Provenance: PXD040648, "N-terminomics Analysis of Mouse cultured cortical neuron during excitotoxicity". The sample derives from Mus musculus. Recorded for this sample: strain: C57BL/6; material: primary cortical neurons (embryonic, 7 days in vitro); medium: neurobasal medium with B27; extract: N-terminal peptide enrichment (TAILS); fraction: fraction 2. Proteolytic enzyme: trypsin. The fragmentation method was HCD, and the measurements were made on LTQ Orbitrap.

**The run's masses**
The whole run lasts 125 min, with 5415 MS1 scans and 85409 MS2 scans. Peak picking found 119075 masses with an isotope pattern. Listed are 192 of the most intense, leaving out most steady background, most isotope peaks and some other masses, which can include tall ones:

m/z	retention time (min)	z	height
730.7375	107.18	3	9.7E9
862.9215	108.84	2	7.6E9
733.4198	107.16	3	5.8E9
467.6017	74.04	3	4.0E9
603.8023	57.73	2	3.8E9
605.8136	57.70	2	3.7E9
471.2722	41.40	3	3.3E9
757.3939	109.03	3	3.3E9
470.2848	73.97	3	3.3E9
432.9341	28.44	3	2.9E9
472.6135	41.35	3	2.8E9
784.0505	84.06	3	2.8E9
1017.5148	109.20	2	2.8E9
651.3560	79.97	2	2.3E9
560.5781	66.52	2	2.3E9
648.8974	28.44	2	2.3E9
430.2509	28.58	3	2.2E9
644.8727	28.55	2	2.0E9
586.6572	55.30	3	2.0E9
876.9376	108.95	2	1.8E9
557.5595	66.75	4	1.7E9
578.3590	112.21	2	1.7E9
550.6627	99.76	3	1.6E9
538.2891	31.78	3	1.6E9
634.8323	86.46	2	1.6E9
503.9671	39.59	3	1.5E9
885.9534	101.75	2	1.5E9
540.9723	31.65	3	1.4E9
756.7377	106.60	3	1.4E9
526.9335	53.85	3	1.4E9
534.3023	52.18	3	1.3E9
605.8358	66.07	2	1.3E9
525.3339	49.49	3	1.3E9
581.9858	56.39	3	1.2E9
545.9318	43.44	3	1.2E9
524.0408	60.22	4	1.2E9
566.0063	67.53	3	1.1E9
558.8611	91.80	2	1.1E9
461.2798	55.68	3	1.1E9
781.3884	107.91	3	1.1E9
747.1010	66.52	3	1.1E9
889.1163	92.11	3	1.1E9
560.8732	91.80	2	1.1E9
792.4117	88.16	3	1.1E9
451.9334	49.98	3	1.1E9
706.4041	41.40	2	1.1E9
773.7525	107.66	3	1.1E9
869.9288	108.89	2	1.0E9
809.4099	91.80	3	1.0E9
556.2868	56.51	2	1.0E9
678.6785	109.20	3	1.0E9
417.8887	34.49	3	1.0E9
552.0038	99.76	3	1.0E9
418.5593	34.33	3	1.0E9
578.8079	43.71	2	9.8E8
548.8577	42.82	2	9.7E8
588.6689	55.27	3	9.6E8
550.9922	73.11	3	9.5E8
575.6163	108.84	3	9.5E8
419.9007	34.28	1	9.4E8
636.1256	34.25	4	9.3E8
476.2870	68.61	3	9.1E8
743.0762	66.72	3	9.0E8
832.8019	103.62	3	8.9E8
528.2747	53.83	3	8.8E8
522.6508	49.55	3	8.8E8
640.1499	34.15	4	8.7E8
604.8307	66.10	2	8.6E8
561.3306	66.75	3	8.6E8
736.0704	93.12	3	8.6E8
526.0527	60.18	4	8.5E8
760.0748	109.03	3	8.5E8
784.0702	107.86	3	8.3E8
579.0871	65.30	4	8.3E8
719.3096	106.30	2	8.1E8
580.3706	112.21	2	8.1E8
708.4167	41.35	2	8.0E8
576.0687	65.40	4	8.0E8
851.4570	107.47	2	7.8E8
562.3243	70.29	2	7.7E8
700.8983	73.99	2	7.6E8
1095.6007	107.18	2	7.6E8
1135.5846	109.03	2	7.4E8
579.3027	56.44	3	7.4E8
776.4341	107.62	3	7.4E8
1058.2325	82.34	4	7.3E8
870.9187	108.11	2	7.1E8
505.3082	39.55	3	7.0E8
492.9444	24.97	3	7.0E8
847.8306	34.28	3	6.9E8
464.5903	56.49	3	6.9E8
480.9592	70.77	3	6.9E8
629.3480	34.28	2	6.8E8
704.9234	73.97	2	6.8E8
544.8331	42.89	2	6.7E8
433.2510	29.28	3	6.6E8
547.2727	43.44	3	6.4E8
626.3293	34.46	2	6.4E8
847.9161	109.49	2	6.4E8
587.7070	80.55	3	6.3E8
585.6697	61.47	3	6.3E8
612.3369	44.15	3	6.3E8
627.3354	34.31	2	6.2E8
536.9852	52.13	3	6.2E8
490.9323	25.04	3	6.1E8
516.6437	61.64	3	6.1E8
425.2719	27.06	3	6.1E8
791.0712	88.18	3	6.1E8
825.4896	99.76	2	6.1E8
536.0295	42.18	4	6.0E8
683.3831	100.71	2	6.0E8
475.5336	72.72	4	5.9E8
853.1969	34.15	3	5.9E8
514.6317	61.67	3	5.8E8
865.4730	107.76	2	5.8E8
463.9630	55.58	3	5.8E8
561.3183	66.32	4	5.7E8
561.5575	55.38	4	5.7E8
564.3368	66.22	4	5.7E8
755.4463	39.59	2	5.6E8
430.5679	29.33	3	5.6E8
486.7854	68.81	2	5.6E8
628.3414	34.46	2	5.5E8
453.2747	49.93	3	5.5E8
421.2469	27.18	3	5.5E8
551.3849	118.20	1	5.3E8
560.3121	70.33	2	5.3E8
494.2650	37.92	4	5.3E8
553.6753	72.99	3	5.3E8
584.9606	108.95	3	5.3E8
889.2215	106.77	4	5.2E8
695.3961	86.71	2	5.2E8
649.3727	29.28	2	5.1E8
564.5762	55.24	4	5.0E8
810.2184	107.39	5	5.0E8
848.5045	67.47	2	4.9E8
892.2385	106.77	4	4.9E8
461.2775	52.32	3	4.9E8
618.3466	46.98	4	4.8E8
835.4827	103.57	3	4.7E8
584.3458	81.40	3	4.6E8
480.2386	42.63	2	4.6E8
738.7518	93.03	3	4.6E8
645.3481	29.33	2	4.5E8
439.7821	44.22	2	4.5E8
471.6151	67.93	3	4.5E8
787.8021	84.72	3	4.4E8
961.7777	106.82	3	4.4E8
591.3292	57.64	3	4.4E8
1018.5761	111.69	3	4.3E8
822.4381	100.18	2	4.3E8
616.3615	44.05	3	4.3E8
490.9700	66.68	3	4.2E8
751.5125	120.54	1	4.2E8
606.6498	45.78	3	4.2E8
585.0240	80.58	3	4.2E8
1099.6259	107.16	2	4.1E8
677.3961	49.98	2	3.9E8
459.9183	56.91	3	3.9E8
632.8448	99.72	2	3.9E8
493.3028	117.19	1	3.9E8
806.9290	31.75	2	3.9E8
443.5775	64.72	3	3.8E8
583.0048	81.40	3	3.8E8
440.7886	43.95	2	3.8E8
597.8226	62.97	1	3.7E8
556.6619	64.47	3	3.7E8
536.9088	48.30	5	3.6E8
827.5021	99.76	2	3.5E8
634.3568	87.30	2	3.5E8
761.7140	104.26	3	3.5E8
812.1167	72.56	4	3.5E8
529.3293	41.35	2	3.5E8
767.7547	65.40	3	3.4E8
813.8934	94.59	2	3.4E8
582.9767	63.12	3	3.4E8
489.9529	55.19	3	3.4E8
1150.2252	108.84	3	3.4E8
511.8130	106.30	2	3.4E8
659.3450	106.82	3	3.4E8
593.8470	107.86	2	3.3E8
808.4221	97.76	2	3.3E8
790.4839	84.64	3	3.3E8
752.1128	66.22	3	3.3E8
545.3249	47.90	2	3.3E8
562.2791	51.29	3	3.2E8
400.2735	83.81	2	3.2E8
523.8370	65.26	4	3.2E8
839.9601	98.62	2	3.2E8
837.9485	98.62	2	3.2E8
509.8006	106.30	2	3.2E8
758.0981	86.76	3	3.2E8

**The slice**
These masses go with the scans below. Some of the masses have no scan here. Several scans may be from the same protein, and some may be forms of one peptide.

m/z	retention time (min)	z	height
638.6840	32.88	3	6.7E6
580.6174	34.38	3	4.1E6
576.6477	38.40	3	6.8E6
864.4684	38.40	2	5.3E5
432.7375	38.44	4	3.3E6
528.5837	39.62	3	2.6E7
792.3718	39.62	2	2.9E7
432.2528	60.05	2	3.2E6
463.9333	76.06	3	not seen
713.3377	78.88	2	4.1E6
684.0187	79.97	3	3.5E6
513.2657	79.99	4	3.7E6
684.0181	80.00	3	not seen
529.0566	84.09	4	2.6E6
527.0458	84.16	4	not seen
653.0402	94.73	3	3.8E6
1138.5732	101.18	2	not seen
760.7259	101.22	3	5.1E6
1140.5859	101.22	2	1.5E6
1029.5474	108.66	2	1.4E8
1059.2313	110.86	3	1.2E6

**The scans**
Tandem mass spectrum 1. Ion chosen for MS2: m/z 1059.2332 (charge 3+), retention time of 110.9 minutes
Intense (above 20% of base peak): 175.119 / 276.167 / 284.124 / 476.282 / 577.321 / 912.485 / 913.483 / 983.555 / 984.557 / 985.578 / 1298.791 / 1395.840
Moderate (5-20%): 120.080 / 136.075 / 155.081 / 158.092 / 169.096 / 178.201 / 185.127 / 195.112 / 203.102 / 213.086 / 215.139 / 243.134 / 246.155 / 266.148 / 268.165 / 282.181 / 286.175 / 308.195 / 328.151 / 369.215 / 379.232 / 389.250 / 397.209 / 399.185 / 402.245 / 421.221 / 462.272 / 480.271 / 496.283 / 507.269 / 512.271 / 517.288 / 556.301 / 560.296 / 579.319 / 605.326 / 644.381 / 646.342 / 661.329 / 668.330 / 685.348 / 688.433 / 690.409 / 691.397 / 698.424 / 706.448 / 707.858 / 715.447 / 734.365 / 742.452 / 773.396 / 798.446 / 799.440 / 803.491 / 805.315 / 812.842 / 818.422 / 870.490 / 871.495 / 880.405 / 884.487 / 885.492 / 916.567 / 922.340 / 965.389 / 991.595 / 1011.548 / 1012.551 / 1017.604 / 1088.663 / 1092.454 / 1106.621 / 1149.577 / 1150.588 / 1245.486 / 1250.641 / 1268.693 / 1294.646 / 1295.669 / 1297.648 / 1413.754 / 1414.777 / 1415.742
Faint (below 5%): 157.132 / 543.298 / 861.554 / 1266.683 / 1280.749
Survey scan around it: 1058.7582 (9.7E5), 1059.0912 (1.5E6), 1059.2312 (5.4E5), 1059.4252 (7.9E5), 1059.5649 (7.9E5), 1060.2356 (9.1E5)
Peptide: unknown

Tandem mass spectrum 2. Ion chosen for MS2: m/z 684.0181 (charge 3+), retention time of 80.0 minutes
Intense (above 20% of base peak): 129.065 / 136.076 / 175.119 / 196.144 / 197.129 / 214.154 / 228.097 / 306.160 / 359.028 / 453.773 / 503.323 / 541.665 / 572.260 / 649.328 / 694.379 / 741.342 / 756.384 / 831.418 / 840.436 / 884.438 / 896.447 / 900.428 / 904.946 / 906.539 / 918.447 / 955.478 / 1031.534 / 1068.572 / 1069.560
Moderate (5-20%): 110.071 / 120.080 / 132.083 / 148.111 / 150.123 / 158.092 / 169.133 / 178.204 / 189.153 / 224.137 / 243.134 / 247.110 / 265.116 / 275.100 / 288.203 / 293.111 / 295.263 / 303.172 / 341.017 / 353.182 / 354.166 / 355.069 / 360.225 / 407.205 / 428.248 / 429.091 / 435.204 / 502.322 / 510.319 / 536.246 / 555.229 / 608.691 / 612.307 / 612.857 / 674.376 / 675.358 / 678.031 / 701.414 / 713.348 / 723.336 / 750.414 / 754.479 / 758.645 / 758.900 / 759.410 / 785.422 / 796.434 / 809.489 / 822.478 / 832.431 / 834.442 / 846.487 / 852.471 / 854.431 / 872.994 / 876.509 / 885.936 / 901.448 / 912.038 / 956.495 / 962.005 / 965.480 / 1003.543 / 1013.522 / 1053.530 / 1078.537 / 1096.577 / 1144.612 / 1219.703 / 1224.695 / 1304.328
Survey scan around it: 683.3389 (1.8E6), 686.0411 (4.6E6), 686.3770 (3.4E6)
Peptide: QIEYEYK(+28.03)LAQALHEMR
Est. probability: 0.90
Also possible: none
From: Lamin-B1 (Lmnb1, P14733)
Peak identities: [(110.071, "H immonium"), (136.076, "Y immonium"), (158.092, "y1-NH3"), (175.119, "y1"), (214.154, "a2"), (224.137, "b2-H2O"), (306.160, "y2"), (353.182, "b3-H2O"), (354.166, "b3-NH3"), (435.204, "y3"), (555.229, "y4-NH3"), (572.260, "y4"), (612.307, "internal YEYK(+28.03)"), (612.857, "y10²⁺"), (694.379, "y11²⁺"), (756.384, "y6"), (758.900, "y12²⁺"), (831.418, "y13-H2O²⁺"), (840.436, "y13²⁺"), (884.438, "y7"), (896.447, "y14-NH3²⁺"), (904.946, "y14²⁺"), (955.478, "y8"), (965.480, "b7-NH3"), (1068.572, "y9"), (1078.537, "b8-NH3"), (1224.695, "y10")]

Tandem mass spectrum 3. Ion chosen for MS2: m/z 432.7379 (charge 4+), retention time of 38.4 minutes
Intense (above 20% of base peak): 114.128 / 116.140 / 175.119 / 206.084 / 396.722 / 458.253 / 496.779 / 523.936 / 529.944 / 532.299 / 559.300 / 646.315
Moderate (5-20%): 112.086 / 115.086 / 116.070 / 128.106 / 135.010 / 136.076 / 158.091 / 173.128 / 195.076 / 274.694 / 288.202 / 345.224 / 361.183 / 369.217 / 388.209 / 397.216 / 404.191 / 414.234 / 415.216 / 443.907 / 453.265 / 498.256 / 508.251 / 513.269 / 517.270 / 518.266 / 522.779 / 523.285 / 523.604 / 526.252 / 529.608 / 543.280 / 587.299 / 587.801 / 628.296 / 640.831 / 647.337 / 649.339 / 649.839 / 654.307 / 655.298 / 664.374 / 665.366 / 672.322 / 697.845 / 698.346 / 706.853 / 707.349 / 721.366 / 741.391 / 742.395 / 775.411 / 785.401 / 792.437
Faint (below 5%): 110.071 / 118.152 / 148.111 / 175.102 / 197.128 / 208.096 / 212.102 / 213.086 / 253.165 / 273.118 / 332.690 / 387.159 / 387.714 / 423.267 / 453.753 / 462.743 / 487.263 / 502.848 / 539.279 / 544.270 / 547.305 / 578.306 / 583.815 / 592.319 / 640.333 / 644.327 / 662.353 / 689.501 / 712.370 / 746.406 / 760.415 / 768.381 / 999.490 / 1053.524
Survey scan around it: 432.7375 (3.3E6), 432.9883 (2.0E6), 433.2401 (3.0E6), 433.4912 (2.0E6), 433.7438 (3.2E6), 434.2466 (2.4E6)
Peptide: (+28.03)-LQEK(+28.03)EELRELNDR
Est. probability: 0.90
Also possible: none
From: Lamin-B1 (Lmnb1, P14733) (or a close relative)
Peak identities: [(112.086, "R-NH3 immonium"), (114.128, "a1"), (158.091, "y1-NH3"), (175.119, "y1"), (273.118, "y2-NH3"), (387.159, "y3-NH3"), (404.191, "y3"), (414.234, "internal QEK(+28.03)"), (415.216, "internal EK(+28.03)E"), (443.907, "y10³⁺"), (458.253, "y7²⁺"), (517.270, "y4"), (522.779, "y8²⁺"), (523.285, "y8²⁺ M+1"), (529.608, "y12³⁺"), (529.944, "y12³⁺ M+1"), (543.280, "internal QEK(+28.03)E"), (587.299, "y9²⁺"), (587.801, "y9²⁺ M+1"), (628.296, "y5-H2O"), (646.315, "y5"), (665.366, "y10²⁺"), (721.366, "y11-NH3²⁺"), (785.401, "y6-NH3")]

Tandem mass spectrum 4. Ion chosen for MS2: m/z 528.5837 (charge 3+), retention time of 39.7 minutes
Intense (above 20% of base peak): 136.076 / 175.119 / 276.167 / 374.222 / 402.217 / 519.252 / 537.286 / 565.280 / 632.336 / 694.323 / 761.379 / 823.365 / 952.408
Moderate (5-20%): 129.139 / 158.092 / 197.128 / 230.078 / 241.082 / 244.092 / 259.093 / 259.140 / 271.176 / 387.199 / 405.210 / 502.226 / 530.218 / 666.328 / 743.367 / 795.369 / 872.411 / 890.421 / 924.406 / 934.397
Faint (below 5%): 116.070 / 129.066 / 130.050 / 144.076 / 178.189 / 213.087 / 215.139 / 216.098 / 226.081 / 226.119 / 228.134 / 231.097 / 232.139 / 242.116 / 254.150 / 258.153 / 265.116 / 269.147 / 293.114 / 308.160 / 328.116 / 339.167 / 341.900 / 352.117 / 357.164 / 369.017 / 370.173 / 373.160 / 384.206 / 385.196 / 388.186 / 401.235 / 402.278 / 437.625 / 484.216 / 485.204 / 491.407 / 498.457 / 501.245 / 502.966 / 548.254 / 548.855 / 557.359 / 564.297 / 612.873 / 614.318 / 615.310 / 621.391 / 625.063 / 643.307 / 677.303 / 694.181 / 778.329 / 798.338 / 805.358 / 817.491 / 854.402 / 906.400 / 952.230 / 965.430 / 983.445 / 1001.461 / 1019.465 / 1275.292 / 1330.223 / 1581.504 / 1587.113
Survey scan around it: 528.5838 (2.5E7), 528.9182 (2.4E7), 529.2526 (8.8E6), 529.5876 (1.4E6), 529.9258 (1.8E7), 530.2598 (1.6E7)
Peptide: K(+28.03)NMYEEEINETR
Est. probability: 0.90
Also possible: none
From: Lamin-B1 (Lmnb1, P14733)
Peak identities: [(129.139, "a1"), (136.076, "Y immonium"), (158.092, "y1-NH3"), (175.119, "y1"), (213.087, "internal ET-H2O"), (216.098, "internal NE-CO"), (226.081, "internal NE-H2O"), (228.134, "internal IN"), (231.097, "internal ET"), (241.082, "internal EE-H2O"), (244.092, "internal NE"), (254.150, "b2-NH3"), (258.153, "y2-H2O"), (259.093, "internal EE"), (259.140, "y2-NH3"), (265.116, "internal YE-CO"), (271.176, "b2"), (276.167, "y2"), (293.114, "internal YE"), (308.160, "y5-NH3²⁺"), (374.222, "a3"), (384.206, "b3-H2O"), (387.199, "y3-H2O"), (388.186, "y3-NH3"), (402.217, "b3"), (405.210, "y3"), (501.245, "y4-H2O"), (502.226, "y4-NH3"), (519.252, "y4"), (537.286, "a4"), (548.254, "b4-NH3"), (565.280, "b4"), (615.310, "y5-NH3"), (632.336, "y5"), (666.328, "a5"), (677.303, "b5-NH3"), (694.323, "b5"), (743.367, "y6-H2O"), (761.379, "y6"), (795.369, "a6"), (805.358, "b6-H2O"), (823.365, "b6"), (872.411, "y7-H2O"), (890.421, "y7"), (934.397, "b7-H2O"), (952.408, "b7"), (1001.461, "y8-H2O"), (1019.465, "y8")]

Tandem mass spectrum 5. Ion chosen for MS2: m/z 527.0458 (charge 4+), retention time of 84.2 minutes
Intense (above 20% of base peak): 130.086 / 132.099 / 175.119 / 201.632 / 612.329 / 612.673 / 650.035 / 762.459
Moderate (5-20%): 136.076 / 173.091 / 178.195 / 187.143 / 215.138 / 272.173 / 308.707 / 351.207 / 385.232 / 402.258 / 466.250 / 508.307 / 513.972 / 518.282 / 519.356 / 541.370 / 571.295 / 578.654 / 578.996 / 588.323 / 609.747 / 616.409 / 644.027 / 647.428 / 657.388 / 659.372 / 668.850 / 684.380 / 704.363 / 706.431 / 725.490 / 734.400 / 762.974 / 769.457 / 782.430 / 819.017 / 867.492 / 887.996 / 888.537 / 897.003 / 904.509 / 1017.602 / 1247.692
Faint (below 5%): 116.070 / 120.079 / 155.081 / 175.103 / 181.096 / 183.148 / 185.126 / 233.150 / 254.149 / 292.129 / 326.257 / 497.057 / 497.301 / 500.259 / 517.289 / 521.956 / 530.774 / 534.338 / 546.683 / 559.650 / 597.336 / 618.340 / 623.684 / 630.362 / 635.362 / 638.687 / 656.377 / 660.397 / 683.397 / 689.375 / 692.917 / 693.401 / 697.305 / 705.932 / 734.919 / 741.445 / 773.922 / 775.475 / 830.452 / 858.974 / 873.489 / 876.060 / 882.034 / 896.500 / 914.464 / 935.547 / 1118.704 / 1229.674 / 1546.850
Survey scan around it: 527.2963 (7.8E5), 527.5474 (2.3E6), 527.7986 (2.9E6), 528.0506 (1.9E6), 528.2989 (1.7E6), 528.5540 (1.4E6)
Peptide: (+28.03)-ELTGLK(+28.03)ALYETELADARR
Est. probability: 0.90
Also possible: none
From: Lamin-B1 (Lmnb1, P14733)
Peak identities: [(130.086, "a1"), (136.076, "Y immonium"), (175.119, "y1"), (187.143, "internal LT-CO"), (201.632, "y3²⁺"), (215.138, "internal LT"), (351.207, "y6²⁺"), (385.232, "y3-NH3"), (402.258, "y3"), (466.250, "y8²⁺"), (500.259, "y4-NH3"), (517.289, "y4"), (521.956, "y13³⁺"), (530.774, "y9²⁺"), (559.650, "y14³⁺"), (571.295, "y5-NH3"), (578.654, "y15³⁺"), (588.323, "y5"), (650.035, "y17³⁺"), (668.850, "y11²⁺"), (683.397, "y6-H2O"), (684.380, "y6-NH3"), (704.363, "y12²⁺"), (773.922, "y13-NH3²⁺"), (782.430, "y13²⁺"), (830.452, "y7"), (858.974, "y15-NH3²⁺"), (867.492, "y15²⁺"), (914.464, "y8-NH3")]

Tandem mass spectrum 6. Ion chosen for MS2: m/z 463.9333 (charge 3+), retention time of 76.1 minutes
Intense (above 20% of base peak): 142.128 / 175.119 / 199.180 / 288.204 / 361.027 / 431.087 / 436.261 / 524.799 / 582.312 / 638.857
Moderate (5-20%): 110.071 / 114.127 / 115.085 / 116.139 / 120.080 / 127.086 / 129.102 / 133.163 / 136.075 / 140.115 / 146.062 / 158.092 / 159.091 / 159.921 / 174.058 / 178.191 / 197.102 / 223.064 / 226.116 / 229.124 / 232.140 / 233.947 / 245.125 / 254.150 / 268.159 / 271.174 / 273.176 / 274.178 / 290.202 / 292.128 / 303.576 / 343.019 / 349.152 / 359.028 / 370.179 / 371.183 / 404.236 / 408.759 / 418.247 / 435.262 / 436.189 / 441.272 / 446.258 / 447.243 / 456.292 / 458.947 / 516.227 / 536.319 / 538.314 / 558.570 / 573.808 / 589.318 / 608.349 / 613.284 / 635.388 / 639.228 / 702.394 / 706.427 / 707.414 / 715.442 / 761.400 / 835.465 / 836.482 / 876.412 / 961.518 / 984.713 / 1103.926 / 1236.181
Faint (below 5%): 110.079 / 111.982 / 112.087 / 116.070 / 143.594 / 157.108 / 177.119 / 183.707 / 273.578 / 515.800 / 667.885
Peptide: LIDGREAVTFLR
Est. probability: 0.99
Also possible: none
From: Dihydrolipoyllysine-residue succinyltransferase component of 2-oxoglutarate dehydrogenase complex, mitochondrial (Dlst, Q9D2G2)
Peak identities: [(112.087, "R-NH3 immonium"), (120.080, "F immonium"), (157.108, "y1-H2O"), (158.092, "y1-NH3"), (175.119, "y1"), (199.180, "a2"), (271.174, "y2-NH3"), (288.204, "y2"), (418.247, "y3-NH3"), (524.799, "y9²⁺"), (536.319, "y4"), (582.312, "y10²⁺"), (635.388, "y5"), (638.857, "y11²⁺"), (706.427, "y6"), (835.465, "y7")]

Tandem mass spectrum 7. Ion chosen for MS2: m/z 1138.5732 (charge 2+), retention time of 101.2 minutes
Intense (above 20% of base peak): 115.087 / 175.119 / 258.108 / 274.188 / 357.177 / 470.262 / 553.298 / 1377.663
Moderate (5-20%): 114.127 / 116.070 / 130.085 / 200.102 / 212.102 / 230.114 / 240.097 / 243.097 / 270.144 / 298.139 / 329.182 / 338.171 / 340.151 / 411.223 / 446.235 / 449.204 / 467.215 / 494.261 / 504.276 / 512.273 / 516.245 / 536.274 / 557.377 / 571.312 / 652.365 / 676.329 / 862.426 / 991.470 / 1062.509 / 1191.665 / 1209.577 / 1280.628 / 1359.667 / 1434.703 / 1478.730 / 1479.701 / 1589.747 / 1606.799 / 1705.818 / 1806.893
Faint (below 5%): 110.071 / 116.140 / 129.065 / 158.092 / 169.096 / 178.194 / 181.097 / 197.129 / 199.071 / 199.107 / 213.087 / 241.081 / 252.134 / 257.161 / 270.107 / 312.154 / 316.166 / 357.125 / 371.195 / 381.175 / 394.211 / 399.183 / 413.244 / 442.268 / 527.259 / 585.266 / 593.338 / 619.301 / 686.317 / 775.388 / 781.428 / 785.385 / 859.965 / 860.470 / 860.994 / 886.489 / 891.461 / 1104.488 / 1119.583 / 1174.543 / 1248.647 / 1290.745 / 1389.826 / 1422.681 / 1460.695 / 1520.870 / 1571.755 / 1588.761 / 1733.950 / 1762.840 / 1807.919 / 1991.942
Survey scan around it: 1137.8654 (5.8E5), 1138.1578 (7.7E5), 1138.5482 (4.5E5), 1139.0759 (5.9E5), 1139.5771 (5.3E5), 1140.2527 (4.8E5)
Peptide: (+28.03)-NDVITVQTPAFAESVTEGDVR
Est. probability: 0.90
Also possible: none
From: Dihydrolipoyllysine-residue succinyltransferase component of 2-oxoglutarate dehydrogenase complex, mitochondrial (Dlst, Q9D2G2)
Peak identities: [(115.087, "a1"), (158.092, "y1-NH3"), (169.096, "internal PA"), (175.119, "y1"), (181.097, "internal TP-H2O"), (199.107, "internal TP"), (230.114, "a2"), (240.097, "b2-H2O"), (241.081, "b2-NH3"), (252.134, "internal TPA-H2O"), (257.161, "y2-NH3"), (258.108, "b2"), (270.144, "internal TPA"), (274.188, "y2"), (316.166, "internal PAF"), (329.182, "a3"), (340.151, "b3-NH3"), (357.177, "b3"), (442.268, "a4"), (446.235, "y4"), (470.262, "b4"), (516.245, "internal PAFAE"), (553.298, "b5-H2O"), (571.312, "b5"), (652.365, "b6-H2O"), (676.329, "y6"), (775.388, "y7"), (862.426, "y8"), (991.470, "y9"), (1062.509, "y10"), (1209.577, "y11"), (1280.628, "y12"), (1359.667, "y13-H2O"), (1377.663, "y13"), (1460.695, "y14-H2O"), (1478.730, "y14"), (1588.761, "y15-H2O"), (1589.747, "y15-NH3"), (1806.893, "y17")]

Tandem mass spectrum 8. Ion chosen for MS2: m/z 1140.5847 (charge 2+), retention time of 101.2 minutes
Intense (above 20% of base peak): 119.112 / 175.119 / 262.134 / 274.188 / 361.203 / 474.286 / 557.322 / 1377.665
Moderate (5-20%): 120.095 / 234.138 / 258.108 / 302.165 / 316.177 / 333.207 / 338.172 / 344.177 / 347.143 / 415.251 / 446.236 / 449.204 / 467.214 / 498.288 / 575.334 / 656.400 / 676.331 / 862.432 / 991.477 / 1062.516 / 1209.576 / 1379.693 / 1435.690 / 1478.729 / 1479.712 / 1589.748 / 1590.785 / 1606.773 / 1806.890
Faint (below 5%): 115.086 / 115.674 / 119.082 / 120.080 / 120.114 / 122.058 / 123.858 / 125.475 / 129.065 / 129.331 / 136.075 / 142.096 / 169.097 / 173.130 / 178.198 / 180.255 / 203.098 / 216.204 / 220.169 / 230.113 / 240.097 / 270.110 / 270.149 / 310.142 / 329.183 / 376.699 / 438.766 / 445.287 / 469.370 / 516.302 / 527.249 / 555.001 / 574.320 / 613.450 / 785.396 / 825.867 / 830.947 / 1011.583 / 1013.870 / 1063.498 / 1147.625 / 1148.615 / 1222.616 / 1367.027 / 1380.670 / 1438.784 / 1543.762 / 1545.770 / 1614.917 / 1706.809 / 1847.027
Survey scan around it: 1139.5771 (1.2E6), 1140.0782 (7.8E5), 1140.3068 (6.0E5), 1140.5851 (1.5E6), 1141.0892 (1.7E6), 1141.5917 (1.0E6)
Against scan 7, the neutral mass is about 4.02 Da heavier. The peaks in common include that scan's y4, y6, y8, y9, y10, y11, y13 and y17. Moved by the same mass: scan 7's b2 to 262.134, b3 to 361.203, b4 to 474.286, b5 to 575.334.
Peptide: (+32.06)-NDVITVQTPAFAESVTEGDVR
Est. probability: 0.90
Also possible: none
From: Dihydrolipoyllysine-residue succinyltransferase component of 2-oxoglutarate dehydrogenase complex, mitochondrial (Dlst, Q9D2G2)
Peak identities: [(119.112, "a1"), (120.080, "F immonium"), (120.114, "a1 M+1"), (169.097, "internal PA"), (175.119, "y1"), (230.113, "internal QT"), (234.138, "a2"), (262.134, "b2"), (274.188, "y2"), (329.183, "internal TVQ"), (333.207, "a3"), (344.177, "b3-NH3"), (361.203, "b3"), (446.236, "y4"), (474.286, "b4"), (557.322, "b5-H2O"), (575.334, "b5"), (676.331, "y6"), (862.432, "y8"), (991.477, "y9"), (1062.516, "y10"), (1209.576, "y11"), (1377.665, "y13"), (1589.748, "y15-NH3"), (1606.773, "y15"), (1806.890, "y17")]

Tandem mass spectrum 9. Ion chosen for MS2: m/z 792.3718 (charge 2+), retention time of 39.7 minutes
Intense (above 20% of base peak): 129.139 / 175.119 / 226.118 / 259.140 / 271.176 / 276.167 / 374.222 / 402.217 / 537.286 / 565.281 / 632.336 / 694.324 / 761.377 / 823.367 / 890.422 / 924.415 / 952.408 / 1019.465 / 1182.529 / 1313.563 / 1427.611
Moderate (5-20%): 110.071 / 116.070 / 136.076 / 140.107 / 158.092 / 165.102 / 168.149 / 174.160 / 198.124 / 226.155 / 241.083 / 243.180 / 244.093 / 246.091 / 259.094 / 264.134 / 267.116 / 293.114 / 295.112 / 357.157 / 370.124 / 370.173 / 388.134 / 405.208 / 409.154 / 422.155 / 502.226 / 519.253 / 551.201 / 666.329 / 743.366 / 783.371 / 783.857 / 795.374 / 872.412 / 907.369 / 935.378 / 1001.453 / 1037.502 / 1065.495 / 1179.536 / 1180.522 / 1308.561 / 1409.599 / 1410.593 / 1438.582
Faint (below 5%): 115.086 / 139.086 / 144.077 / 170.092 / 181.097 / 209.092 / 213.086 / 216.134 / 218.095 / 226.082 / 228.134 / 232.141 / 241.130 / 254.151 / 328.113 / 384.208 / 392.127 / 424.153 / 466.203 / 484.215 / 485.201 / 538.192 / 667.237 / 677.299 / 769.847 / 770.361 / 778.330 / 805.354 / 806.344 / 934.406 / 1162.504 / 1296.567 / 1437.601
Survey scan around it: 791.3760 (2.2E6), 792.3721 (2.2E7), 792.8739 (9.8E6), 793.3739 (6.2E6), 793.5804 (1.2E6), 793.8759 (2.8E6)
Same neutral mass as scan 4, in a different charge state and at about the same time. A modification may sit on another residue here, which would move the fragments between the two sites. Recurring here: that scan's y1, y2, y3, y4, y5, y6, y7 and y8.
Peptide: (+28.03)-KNMYEEEINETR
Est. probability: 0.60
Also possible: K(+28.03)NMYEEEINETR, 0.30
From: Lamin-B1 (Lmnb1, P14733)
Peak identities under the best match: [(129.139, "a1"), (136.076, "Y immonium"), (158.092, "y1-NH3"), (175.119, "y1"), (218.095, "internal NM-CO"), (226.082, "internal NE-H2O"), (228.134, "internal IN"), (241.083, "internal EE-H2O"), (243.180, "a2"), (244.093, "internal NE"), (246.091, "internal NM"), (254.151, "b2-NH3"), (259.094, "internal EE"), (259.140, "y2-NH3"), (267.116, "internal MY-CO"), (271.176, "b2"), (276.167, "y2"), (293.114, "internal YE"), (295.112, "internal MY"), (370.124, "internal EEE-H2O"), (374.222, "a3"), (384.208, "b3-H2O"), (388.134, "internal EEE"), (402.217, "b3"), (405.208, "y3"), (409.154, "internal NMY"), (422.155, "internal YEE"), (424.153, "internal MYE"), (502.226, "y4-NH3"), (519.253, "y4"), (537.286, "a4"), (551.201, "internal YEEE"), (565.281, "b4"), (632.336, "y5"), (666.329, "a5"), (677.299, "b5-NH3"), (694.324, "b5"), (743.366, "y6-H2O"), (761.377, "y6"), (783.371, "parent-H2O²⁺"), (783.857, "parent-NH3²⁺"), (795.374, "a6"), (805.354, "b6-H2O"), (806.344, "b6-NH3"), (823.367, "b6"), (872.412, "y7-H2O"), (890.422, "y7"), (924.415, "a7"), (934.406, "b7-H2O"), (935.378, "b7-NH3"), (952.408, "b7"), (1001.453, "y8-H2O"), (1019.465, "y8"), (1037.502, "a8"), (1065.495, "b8"), (1162.504, "b9-NH3"), (1179.536, "b9"), (1182.529, "y9"), (1313.563, "y10"), (1410.593, "y11-NH3"), (1427.611, "y11")]

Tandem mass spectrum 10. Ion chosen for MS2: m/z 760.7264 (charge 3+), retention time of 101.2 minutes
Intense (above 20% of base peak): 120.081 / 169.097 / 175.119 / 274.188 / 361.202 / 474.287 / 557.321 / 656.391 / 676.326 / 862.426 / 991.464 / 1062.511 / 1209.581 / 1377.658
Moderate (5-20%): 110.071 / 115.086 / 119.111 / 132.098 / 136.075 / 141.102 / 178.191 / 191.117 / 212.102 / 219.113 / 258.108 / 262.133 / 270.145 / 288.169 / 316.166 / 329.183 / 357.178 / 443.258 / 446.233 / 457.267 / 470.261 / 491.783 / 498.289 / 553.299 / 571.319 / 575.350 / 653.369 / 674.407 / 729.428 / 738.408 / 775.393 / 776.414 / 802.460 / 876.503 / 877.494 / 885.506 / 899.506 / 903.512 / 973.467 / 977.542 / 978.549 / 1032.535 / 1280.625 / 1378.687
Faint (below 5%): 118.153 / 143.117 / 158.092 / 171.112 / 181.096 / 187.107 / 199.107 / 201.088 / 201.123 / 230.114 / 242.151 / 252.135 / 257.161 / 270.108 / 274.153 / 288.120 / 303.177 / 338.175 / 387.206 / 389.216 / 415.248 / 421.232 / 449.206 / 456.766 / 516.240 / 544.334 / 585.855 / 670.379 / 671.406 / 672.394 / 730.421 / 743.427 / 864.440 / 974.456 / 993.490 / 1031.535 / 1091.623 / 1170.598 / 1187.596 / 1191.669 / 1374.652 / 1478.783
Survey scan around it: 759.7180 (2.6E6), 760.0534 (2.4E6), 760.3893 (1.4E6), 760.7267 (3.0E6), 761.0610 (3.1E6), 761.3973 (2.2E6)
Same neutral mass as scan 8, at another charge and at about the same time. The peaks in common include scan 8's y2, y4, y6, y8, y9, y10, y11 and y13.
Peptide: (+32.06)-NDVITVQTPAFAESVTEGDVR
Est. probability: 0.90
Also possible: none
From: Dihydrolipoyllysine-residue succinyltransferase component of 2-oxoglutarate dehydrogenase complex, mitochondrial (Dlst, Q9D2G2)
Peak identities: [(119.111, "a1"), (120.081, "F immonium"), (141.102, "internal PA-CO"), (158.092, "y1-NH3"), (169.097, "internal PA"), (171.112, "internal TP-CO"), (175.119, "y1"), (181.096, "internal TP-H2O"), (187.107, "internal SV"), (191.117, "internal AF-CO"), (199.107, "internal TP"), (201.088, "internal AE"), (201.123, "internal TV"), (212.102, "internal QT-H2O"), (219.113, "internal AF"), (230.114, "internal QT"), (252.135, "internal TPA-H2O"), (257.161, "y2-NH3"), (262.133, "b2"), (270.108, "internal AES-H2O"), (270.145, "internal TPA"), (274.188, "y2"), (288.120, "internal AES"), (316.166, "internal PAF"), (329.183, "internal TVQ"), (361.202, "b3"), (387.206, "internal PAFA"), (389.216, "y3"), (446.233, "y4"), (457.267, "b4-NH3"), (474.287, "b4"), (557.321, "b5-H2O"), (656.391, "b6-H2O"), (674.407, "b6"), (676.326, "y6"), (775.393, "y7"), (802.460, "b7"), (862.426, "y8"), (885.506, "b8-H2O"), (903.512, "b8"), (973.467, "y9-H2O"), (974.456, "y9-NH3"), (991.464, "y9"), (1062.511, "y10"), (1209.581, "y11"), (1280.625, "y12"), (1377.658, "y13")]

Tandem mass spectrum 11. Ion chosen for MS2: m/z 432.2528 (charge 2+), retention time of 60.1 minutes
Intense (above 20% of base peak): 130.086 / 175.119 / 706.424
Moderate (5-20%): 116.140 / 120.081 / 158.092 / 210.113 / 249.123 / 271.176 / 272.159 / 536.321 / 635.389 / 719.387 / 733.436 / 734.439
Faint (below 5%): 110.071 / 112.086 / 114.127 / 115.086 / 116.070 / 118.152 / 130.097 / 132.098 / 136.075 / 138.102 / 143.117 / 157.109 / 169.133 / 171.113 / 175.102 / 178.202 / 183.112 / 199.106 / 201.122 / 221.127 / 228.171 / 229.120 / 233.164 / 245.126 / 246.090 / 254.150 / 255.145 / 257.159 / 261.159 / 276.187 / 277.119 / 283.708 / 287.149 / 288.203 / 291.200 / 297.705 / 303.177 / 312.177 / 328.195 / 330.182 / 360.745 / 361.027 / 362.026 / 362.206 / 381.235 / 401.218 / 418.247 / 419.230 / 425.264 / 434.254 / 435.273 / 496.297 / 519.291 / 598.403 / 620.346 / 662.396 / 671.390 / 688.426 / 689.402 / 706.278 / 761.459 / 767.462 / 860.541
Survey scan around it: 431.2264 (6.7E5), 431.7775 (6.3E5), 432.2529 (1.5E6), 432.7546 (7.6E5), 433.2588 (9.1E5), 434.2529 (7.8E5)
Against scan 6, this peptide measures about 526.29 Da lighter. The peaks in common include that scan's y1, y2, y4, y5 and y6.
Peptide: (+28.03)-EAVTFLR
Est. probability: 0.90
Also possible: none
From: Dihydrolipoyllysine-residue succinyltransferase component of 2-oxoglutarate dehydrogenase complex, mitochondrial (Dlst, Q9D2G2)
Peak identities: [(112.086, "R-NH3 immonium"), (120.081, "F immonium"), (130.086, "a1"), (143.117, "internal AV-CO"), (157.109, "y1-H2O"), (158.092, "y1-NH3"), (171.113, "internal AV"), (175.119, "y1"), (201.122, "a2"), (221.127, "internal TF-CO"), (229.120, "b2"), (233.164, "internal FL-CO"), (249.123, "internal TF"), (254.150, "internal AVT-H2O"), (261.159, "internal FL"), (271.176, "y2-NH3"), (272.159, "internal AVT"), (288.203, "y2"), (362.206, "internal TFL"), (418.247, "y3-NH3"), (419.230, "internal AVTF"), (435.273, "y3"), (519.291, "y4-NH3"), (536.321, "y4"), (635.389, "y5"), (689.402, "y6-NH3"), (706.424, "y6")]

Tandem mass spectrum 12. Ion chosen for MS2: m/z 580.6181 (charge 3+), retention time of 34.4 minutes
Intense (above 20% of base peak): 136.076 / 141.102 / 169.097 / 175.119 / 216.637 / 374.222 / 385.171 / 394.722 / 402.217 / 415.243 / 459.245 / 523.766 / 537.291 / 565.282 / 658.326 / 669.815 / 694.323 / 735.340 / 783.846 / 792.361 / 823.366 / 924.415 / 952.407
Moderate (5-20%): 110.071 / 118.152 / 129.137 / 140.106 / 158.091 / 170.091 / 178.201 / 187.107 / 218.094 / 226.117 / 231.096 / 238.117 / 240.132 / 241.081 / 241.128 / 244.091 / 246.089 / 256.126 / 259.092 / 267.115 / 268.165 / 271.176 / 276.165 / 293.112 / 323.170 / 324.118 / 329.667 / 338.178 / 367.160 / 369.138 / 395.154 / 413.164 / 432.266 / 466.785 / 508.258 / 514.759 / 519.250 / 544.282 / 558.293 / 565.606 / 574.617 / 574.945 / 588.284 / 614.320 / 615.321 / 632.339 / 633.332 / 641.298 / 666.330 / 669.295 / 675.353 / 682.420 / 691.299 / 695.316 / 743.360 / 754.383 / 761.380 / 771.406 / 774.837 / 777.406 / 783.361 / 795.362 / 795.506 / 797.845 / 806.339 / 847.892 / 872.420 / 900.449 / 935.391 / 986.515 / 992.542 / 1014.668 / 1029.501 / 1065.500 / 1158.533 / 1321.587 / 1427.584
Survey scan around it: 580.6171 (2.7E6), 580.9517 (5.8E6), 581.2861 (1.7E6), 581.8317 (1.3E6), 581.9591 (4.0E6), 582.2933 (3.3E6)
Against scan 4, the neutral mass is about 156.10 Da heavier. Shared peaks include scan 4's b2, b3, b4, b5, b6, b7 and y1. Shifted by that mass: scan 4's y2 to 432.266 (y3 here), y4 to 675.353 (y5 here).
Peptide: K(+28.03)NMYEEEINETRR
Est. probability: 0.85
Also possible: none of these, 0.15
From: Lamin-B1 (Lmnb1, P14733)
Peak identities: [(129.137, "a1"), (136.076, "Y immonium"), (158.091, "y1-NH3"), (175.119, "y1"), (216.637, "y3²⁺"), (218.094, "internal NM-CO"), (231.096, "internal ET"), (241.081, "internal EE-H2O"), (244.091, "internal NE"), (246.089, "internal NM"), (259.092, "internal EE"), (271.176, "b2"), (293.112, "internal YE"), (329.667, "y5-NH3²⁺"), (338.178, "y5²⁺"), (374.222, "a3"), (394.722, "y6²⁺"), (402.217, "b3"), (415.243, "y3-NH3"), (432.266, "y3"), (459.245, "y7²⁺"), (514.759, "y8-H2O²⁺"), (523.766, "y8²⁺"), (544.282, "y4-NH3"), (565.282, "b4"), (574.617, "parent-H2O³⁺"), (574.945, "parent-NH3³⁺"), (588.284, "y9²⁺"), (658.326, "y5-NH3"), (666.330, "a5"), (669.815, "y10²⁺"), (675.353, "y5"), (694.323, "b5"), (735.340, "y11²⁺"), (771.406, "y6-NH3"), (783.361, "b12²⁺"), (783.846, "y12-NH3²⁺"), (792.361, "y12²⁺"), (806.339, "b6-NH3"), (823.366, "b6"), (900.449, "y7-NH3"), (924.415, "a7"), (935.391, "b7-NH3"), (952.407, "b7"), (1029.501, "y8-NH3"), (1065.500, "b8"), (1158.533, "y9-NH3"), (1321.587, "y10-NH3")]

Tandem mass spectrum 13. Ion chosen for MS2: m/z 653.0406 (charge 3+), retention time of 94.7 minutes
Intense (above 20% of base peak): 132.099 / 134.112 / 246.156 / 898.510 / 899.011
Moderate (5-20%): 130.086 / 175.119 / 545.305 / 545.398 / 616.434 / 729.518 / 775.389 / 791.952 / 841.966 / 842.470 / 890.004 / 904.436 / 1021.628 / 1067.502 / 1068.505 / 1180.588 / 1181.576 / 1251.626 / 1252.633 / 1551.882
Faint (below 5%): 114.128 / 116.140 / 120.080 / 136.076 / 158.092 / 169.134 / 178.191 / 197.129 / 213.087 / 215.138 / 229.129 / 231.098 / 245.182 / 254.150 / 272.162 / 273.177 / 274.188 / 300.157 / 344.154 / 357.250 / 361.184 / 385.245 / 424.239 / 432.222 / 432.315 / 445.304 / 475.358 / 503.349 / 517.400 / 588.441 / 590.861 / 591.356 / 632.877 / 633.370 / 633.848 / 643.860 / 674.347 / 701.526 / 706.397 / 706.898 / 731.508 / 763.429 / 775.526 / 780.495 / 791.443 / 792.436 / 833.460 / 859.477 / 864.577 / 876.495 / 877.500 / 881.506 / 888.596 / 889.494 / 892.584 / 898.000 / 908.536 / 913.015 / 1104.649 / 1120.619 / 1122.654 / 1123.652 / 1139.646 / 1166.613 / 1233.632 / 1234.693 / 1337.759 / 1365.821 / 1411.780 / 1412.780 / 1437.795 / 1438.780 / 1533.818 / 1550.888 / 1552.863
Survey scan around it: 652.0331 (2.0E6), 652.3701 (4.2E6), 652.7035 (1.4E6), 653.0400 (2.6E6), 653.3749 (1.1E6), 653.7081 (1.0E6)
Peptide: (+32.06)-ELTGLK(+32.06)ALYETELADAR
Est. probability: 0.90
Also possible: none
From: Lamin-B1 (Lmnb1, P14733)
Peak identities: [(134.112, "a1"), (136.076, "Y immonium"), (158.092, "y1-NH3"), (175.119, "y1"), (229.129, "y2-NH3"), (246.156, "y2"), (254.150, "internal LTG-H2O"), (272.162, "internal LTG"), (300.157, "internal LAD"), (344.154, "y3-NH3"), (361.184, "y3"), (385.245, "internal LTGL"), (432.222, "y4"), (432.315, "internal TGLK(+32.06)"), (545.305, "y5"), (674.347, "y6"), (706.397, "y12²⁺"), (775.389, "y7"), (791.443, "y14²⁺"), (833.460, "y15-NH3²⁺"), (841.966, "y15²⁺"), (842.470, "y15²⁺ M+1"), (890.004, "y16-NH3²⁺"), (898.510, "y16²⁺"), (904.436, "y8"), (1067.502, "y9"), (1068.505, "y9 M+1"), (1180.588, "y10"), (1251.626, "y11"), (1252.633, "y11 M+1"), (1411.780, "y12"), (1412.780, "y12 M+1")]

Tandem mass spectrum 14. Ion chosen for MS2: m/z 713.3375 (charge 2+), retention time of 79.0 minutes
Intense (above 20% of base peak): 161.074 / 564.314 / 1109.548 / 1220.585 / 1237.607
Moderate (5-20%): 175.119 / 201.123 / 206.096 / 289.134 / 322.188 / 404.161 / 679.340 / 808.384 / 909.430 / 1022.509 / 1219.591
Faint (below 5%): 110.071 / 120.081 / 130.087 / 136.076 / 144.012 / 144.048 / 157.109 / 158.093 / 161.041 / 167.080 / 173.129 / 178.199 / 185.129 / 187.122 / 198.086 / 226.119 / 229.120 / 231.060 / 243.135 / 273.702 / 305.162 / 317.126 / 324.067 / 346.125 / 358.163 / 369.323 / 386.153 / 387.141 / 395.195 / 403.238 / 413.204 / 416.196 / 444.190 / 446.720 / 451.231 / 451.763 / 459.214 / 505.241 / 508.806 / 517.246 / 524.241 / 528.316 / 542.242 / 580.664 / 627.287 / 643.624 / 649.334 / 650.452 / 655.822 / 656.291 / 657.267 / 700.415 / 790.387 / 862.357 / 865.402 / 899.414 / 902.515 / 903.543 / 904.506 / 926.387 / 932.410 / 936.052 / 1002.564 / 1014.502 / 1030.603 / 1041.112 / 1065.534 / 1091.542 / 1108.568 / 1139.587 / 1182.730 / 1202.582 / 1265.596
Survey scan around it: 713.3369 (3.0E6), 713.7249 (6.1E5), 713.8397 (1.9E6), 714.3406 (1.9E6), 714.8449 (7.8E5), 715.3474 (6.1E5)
Peptide: (+28.03)-C(+57.02)QSLTEDLEFR
Est. probability: 0.90
Also possible: none
From: Lamin-B1 (Lmnb1, P14733)
Peak identities: [(120.081, "F immonium"), (157.109, "y1-H2O"), (158.093, "y1-NH3"), (161.074, "a1"), (173.129, "internal SL-CO"), (175.119, "y1"), (201.123, "internal SL"), (229.120, "internal DL"), (243.135, "internal LE"), (289.134, "a2"), (305.162, "y2-NH3"), (317.126, "b2"), (322.188, "y2"), (346.125, "internal TED"), (358.163, "internal EDL"), (386.153, "b3-H2O"), (404.161, "b3"), (451.231, "y3"), (517.246, "b4"), (564.314, "y4"), (679.340, "y5"), (808.384, "y6"), (862.357, "b7"), (909.430, "y7"), (1022.509, "y8"), (1091.542, "y9-H2O"), (1109.548, "y9"), (1219.591, "y10-H2O"), (1220.585, "y10-NH3"), (1237.607, "y10")]

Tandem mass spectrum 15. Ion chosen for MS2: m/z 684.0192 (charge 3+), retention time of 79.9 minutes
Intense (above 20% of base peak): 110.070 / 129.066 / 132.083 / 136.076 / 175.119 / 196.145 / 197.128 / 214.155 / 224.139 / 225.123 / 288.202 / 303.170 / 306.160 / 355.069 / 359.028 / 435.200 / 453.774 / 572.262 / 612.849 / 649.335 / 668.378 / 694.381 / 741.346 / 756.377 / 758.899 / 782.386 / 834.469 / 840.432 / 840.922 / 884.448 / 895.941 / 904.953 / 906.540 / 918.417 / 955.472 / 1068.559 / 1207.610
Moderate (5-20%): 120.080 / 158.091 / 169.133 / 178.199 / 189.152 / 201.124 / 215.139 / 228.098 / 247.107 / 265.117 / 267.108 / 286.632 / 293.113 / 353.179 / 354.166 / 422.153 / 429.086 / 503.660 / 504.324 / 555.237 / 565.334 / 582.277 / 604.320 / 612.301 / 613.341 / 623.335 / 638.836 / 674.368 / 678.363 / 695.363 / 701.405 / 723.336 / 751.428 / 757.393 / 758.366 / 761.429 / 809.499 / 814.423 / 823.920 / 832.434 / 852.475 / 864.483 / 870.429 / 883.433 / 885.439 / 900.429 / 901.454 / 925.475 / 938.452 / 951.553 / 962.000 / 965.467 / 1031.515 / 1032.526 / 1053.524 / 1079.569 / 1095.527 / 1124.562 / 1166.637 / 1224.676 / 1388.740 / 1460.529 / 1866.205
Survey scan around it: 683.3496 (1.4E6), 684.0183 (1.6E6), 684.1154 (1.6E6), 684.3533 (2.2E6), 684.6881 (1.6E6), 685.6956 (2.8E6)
Same precursor as scan 2 and at about the same time. Shared peaks include that scan's y8, y9, y10, y10²⁺, y11²⁺, y12²⁺, y13²⁺ and y14²⁺.
Peptide: QIEYEYK(+28.03)LAQALHEMR
Est. probability: 0.90
Also possible: none
From: Lamin-B1 (Lmnb1, P14733)
Peak identities: [(110.070, "H immonium"), (136.076, "Y immonium"), (158.091, "y1-NH3"), (175.119, "y1"), (214.155, "a2"), (224.139, "b2-H2O"), (225.123, "b2-NH3"), (265.117, "internal EY-CO"), (267.108, "internal HE"), (286.632, "y4²⁺"), (293.113, "internal EY"), (306.160, "y2"), (353.179, "b3-H2O"), (354.166, "b3-NH3"), (422.153, "internal EYE"), (435.200, "y3"), (555.237, "y4-NH3"), (572.262, "y4"), (612.301, "internal YEYK(+28.03)"), (612.849, "y10²⁺"), (638.836, "b10-H2O²⁺"), (694.381, "y11²⁺"), (756.377, "y6"), (758.899, "y12²⁺"), (840.432, "y13²⁺"), (884.448, "y7"), (895.941, "y14-H2O²⁺"), (904.953, "y14²⁺"), (938.452, "b15²⁺"), (955.472, "y8"), (965.467, "b7-NH3"), (1068.559, "y9"), (1224.676, "y10")]

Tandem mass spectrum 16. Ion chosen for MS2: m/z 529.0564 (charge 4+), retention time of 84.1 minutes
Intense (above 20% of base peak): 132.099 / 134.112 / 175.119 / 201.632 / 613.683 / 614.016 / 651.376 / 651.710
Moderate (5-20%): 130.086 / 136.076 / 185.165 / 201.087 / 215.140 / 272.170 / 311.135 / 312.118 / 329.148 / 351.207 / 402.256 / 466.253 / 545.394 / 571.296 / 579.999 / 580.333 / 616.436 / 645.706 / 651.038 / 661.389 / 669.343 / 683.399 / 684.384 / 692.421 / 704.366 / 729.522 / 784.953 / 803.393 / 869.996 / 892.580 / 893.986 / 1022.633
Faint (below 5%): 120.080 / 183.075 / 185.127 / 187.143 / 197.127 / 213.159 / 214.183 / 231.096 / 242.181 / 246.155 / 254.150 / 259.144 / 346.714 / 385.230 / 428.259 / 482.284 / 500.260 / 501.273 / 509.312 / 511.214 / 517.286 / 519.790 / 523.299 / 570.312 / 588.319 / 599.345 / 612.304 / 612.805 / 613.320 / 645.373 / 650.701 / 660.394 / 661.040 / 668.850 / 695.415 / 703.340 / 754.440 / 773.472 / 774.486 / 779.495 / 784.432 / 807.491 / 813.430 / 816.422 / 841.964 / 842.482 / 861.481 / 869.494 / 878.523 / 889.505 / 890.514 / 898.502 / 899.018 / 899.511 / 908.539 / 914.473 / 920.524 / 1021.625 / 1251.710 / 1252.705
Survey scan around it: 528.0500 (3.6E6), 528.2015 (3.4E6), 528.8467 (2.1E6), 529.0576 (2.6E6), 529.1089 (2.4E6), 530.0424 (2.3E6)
Relative to scan 13, the neutral mass is about 156.10 Da heavier. Recurring here: scan 13's y1. Shifted by that mass, divided by the ion's charge: scan 13's y2 to 402.256 (y3 here), y3 to 517.286 (y4 here), y4 to 588.319 (y5 here), y12²⁺ to 784.432 (y13²⁺ here), y14²⁺ to 869.494 (y15²⁺ here).
Peptide: (+32.06)-ELTGLK(+32.06)ALYETELADARR
Est. probability: 0.90
Also possible: none
From: Lamin-B1 (Lmnb1, P14733)
Peak identities: [(134.112, "a1"), (136.076, "Y immonium"), (175.119, "y1"), (201.632, "y3²⁺"), (259.144, "y4²⁺"), (351.207, "y6²⁺"), (385.230, "y3-NH3"), (402.256, "y3"), (466.253, "y8²⁺"), (500.260, "y4-NH3"), (517.286, "y4"), (523.299, "y13³⁺"), (570.312, "y5-H2O"), (571.296, "y5-NH3"), (579.999, "y15³⁺"), (580.333, "y15³⁺ M+1"), (588.319, "y5"), (612.304, "y10²⁺"), (612.805, "y10²⁺ M+1"), (613.683, "y16³⁺"), (614.016, "y16³⁺ M+1"), (651.376, "y17³⁺"), (651.710, "y17³⁺ M+1"), (668.850, "y11²⁺"), (683.399, "y6-H2O"), (684.384, "y6-NH3"), (704.366, "y12²⁺"), (754.440, "b13-H2O²⁺"), (784.432, "y13²⁺"), (813.430, "y7-NH3"), (869.494, "y15²⁺"), (869.996, "y15²⁺ M+1"), (914.473, "y8-NH3")]

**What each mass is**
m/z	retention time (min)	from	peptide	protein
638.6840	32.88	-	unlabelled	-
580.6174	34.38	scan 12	K(+28.03)NMYEEEINETRR	Lmnb1
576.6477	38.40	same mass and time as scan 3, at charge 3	(+28.03)-LQEK(+28.03)EELRELNDR	Lmnb1 (or a close relative)
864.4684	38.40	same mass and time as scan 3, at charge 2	(+28.03)-LQEK(+28.03)EELRELNDR	Lmnb1 (or a close relative)
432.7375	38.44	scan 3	(+28.03)-LQEK(+28.03)EELRELNDR	Lmnb1 (or a close relative)
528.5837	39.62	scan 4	K(+28.03)NMYEEEINETR	Lmnb1
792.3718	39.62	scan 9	(+28.03)-KNMYEEEINETR (site uncertain)	Lmnb1
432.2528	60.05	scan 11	(+28.03)-EAVTFLR	Dlst
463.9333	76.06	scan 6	LIDGREAVTFLR	Dlst
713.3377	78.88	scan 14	(+28.03)-C(+57.02)QSLTEDLEFR	Lmnb1
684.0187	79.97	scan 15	QIEYEYK(+28.03)LAQALHEMR	Lmnb1
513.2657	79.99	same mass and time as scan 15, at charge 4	QIEYEYK(+28.03)LAQALHEMR	Lmnb1
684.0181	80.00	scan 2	QIEYEYK(+28.03)LAQALHEMR	Lmnb1
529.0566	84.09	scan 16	(+32.06)-ELTGLK(+32.06)ALYETELADARR	Lmnb1
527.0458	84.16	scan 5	(+28.03)-ELTGLK(+28.03)ALYETELADARR	Lmnb1
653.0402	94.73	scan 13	(+32.06)-ELTGLK(+32.06)ALYETELADAR	Lmnb1
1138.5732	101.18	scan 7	(+28.03)-NDVITVQTPAFAESVTEGDVR	Dlst
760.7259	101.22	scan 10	(+32.06)-NDVITVQTPAFAESVTEGDVR	Dlst
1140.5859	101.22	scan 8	(+32.06)-NDVITVQTPAFAESVTEGDVR	Dlst
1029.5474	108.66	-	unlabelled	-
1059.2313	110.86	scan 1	unlabelled	-

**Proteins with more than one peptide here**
- Scans 2, 3, 4, 5, 9, 12, 13, 14, 15 and 16: 7 peptides of Lamin-B1 (Lmnb1, P14733). These scans cover residues 31-43, 75-92, 199-222 and 236-251 of its 588 residues. 1 of the peptides could also come from a close relative.
- Scans 6, 7, 8, 10 and 11: 3 peptides of Dihydrolipoyllysine-residue succinyltransferase component of 2-oxoglutarate dehydrogenase complex, mitochondrial (Dlst, Q9D2G2). These scans cover residues 69-89 and 427-438 of its 454 residues.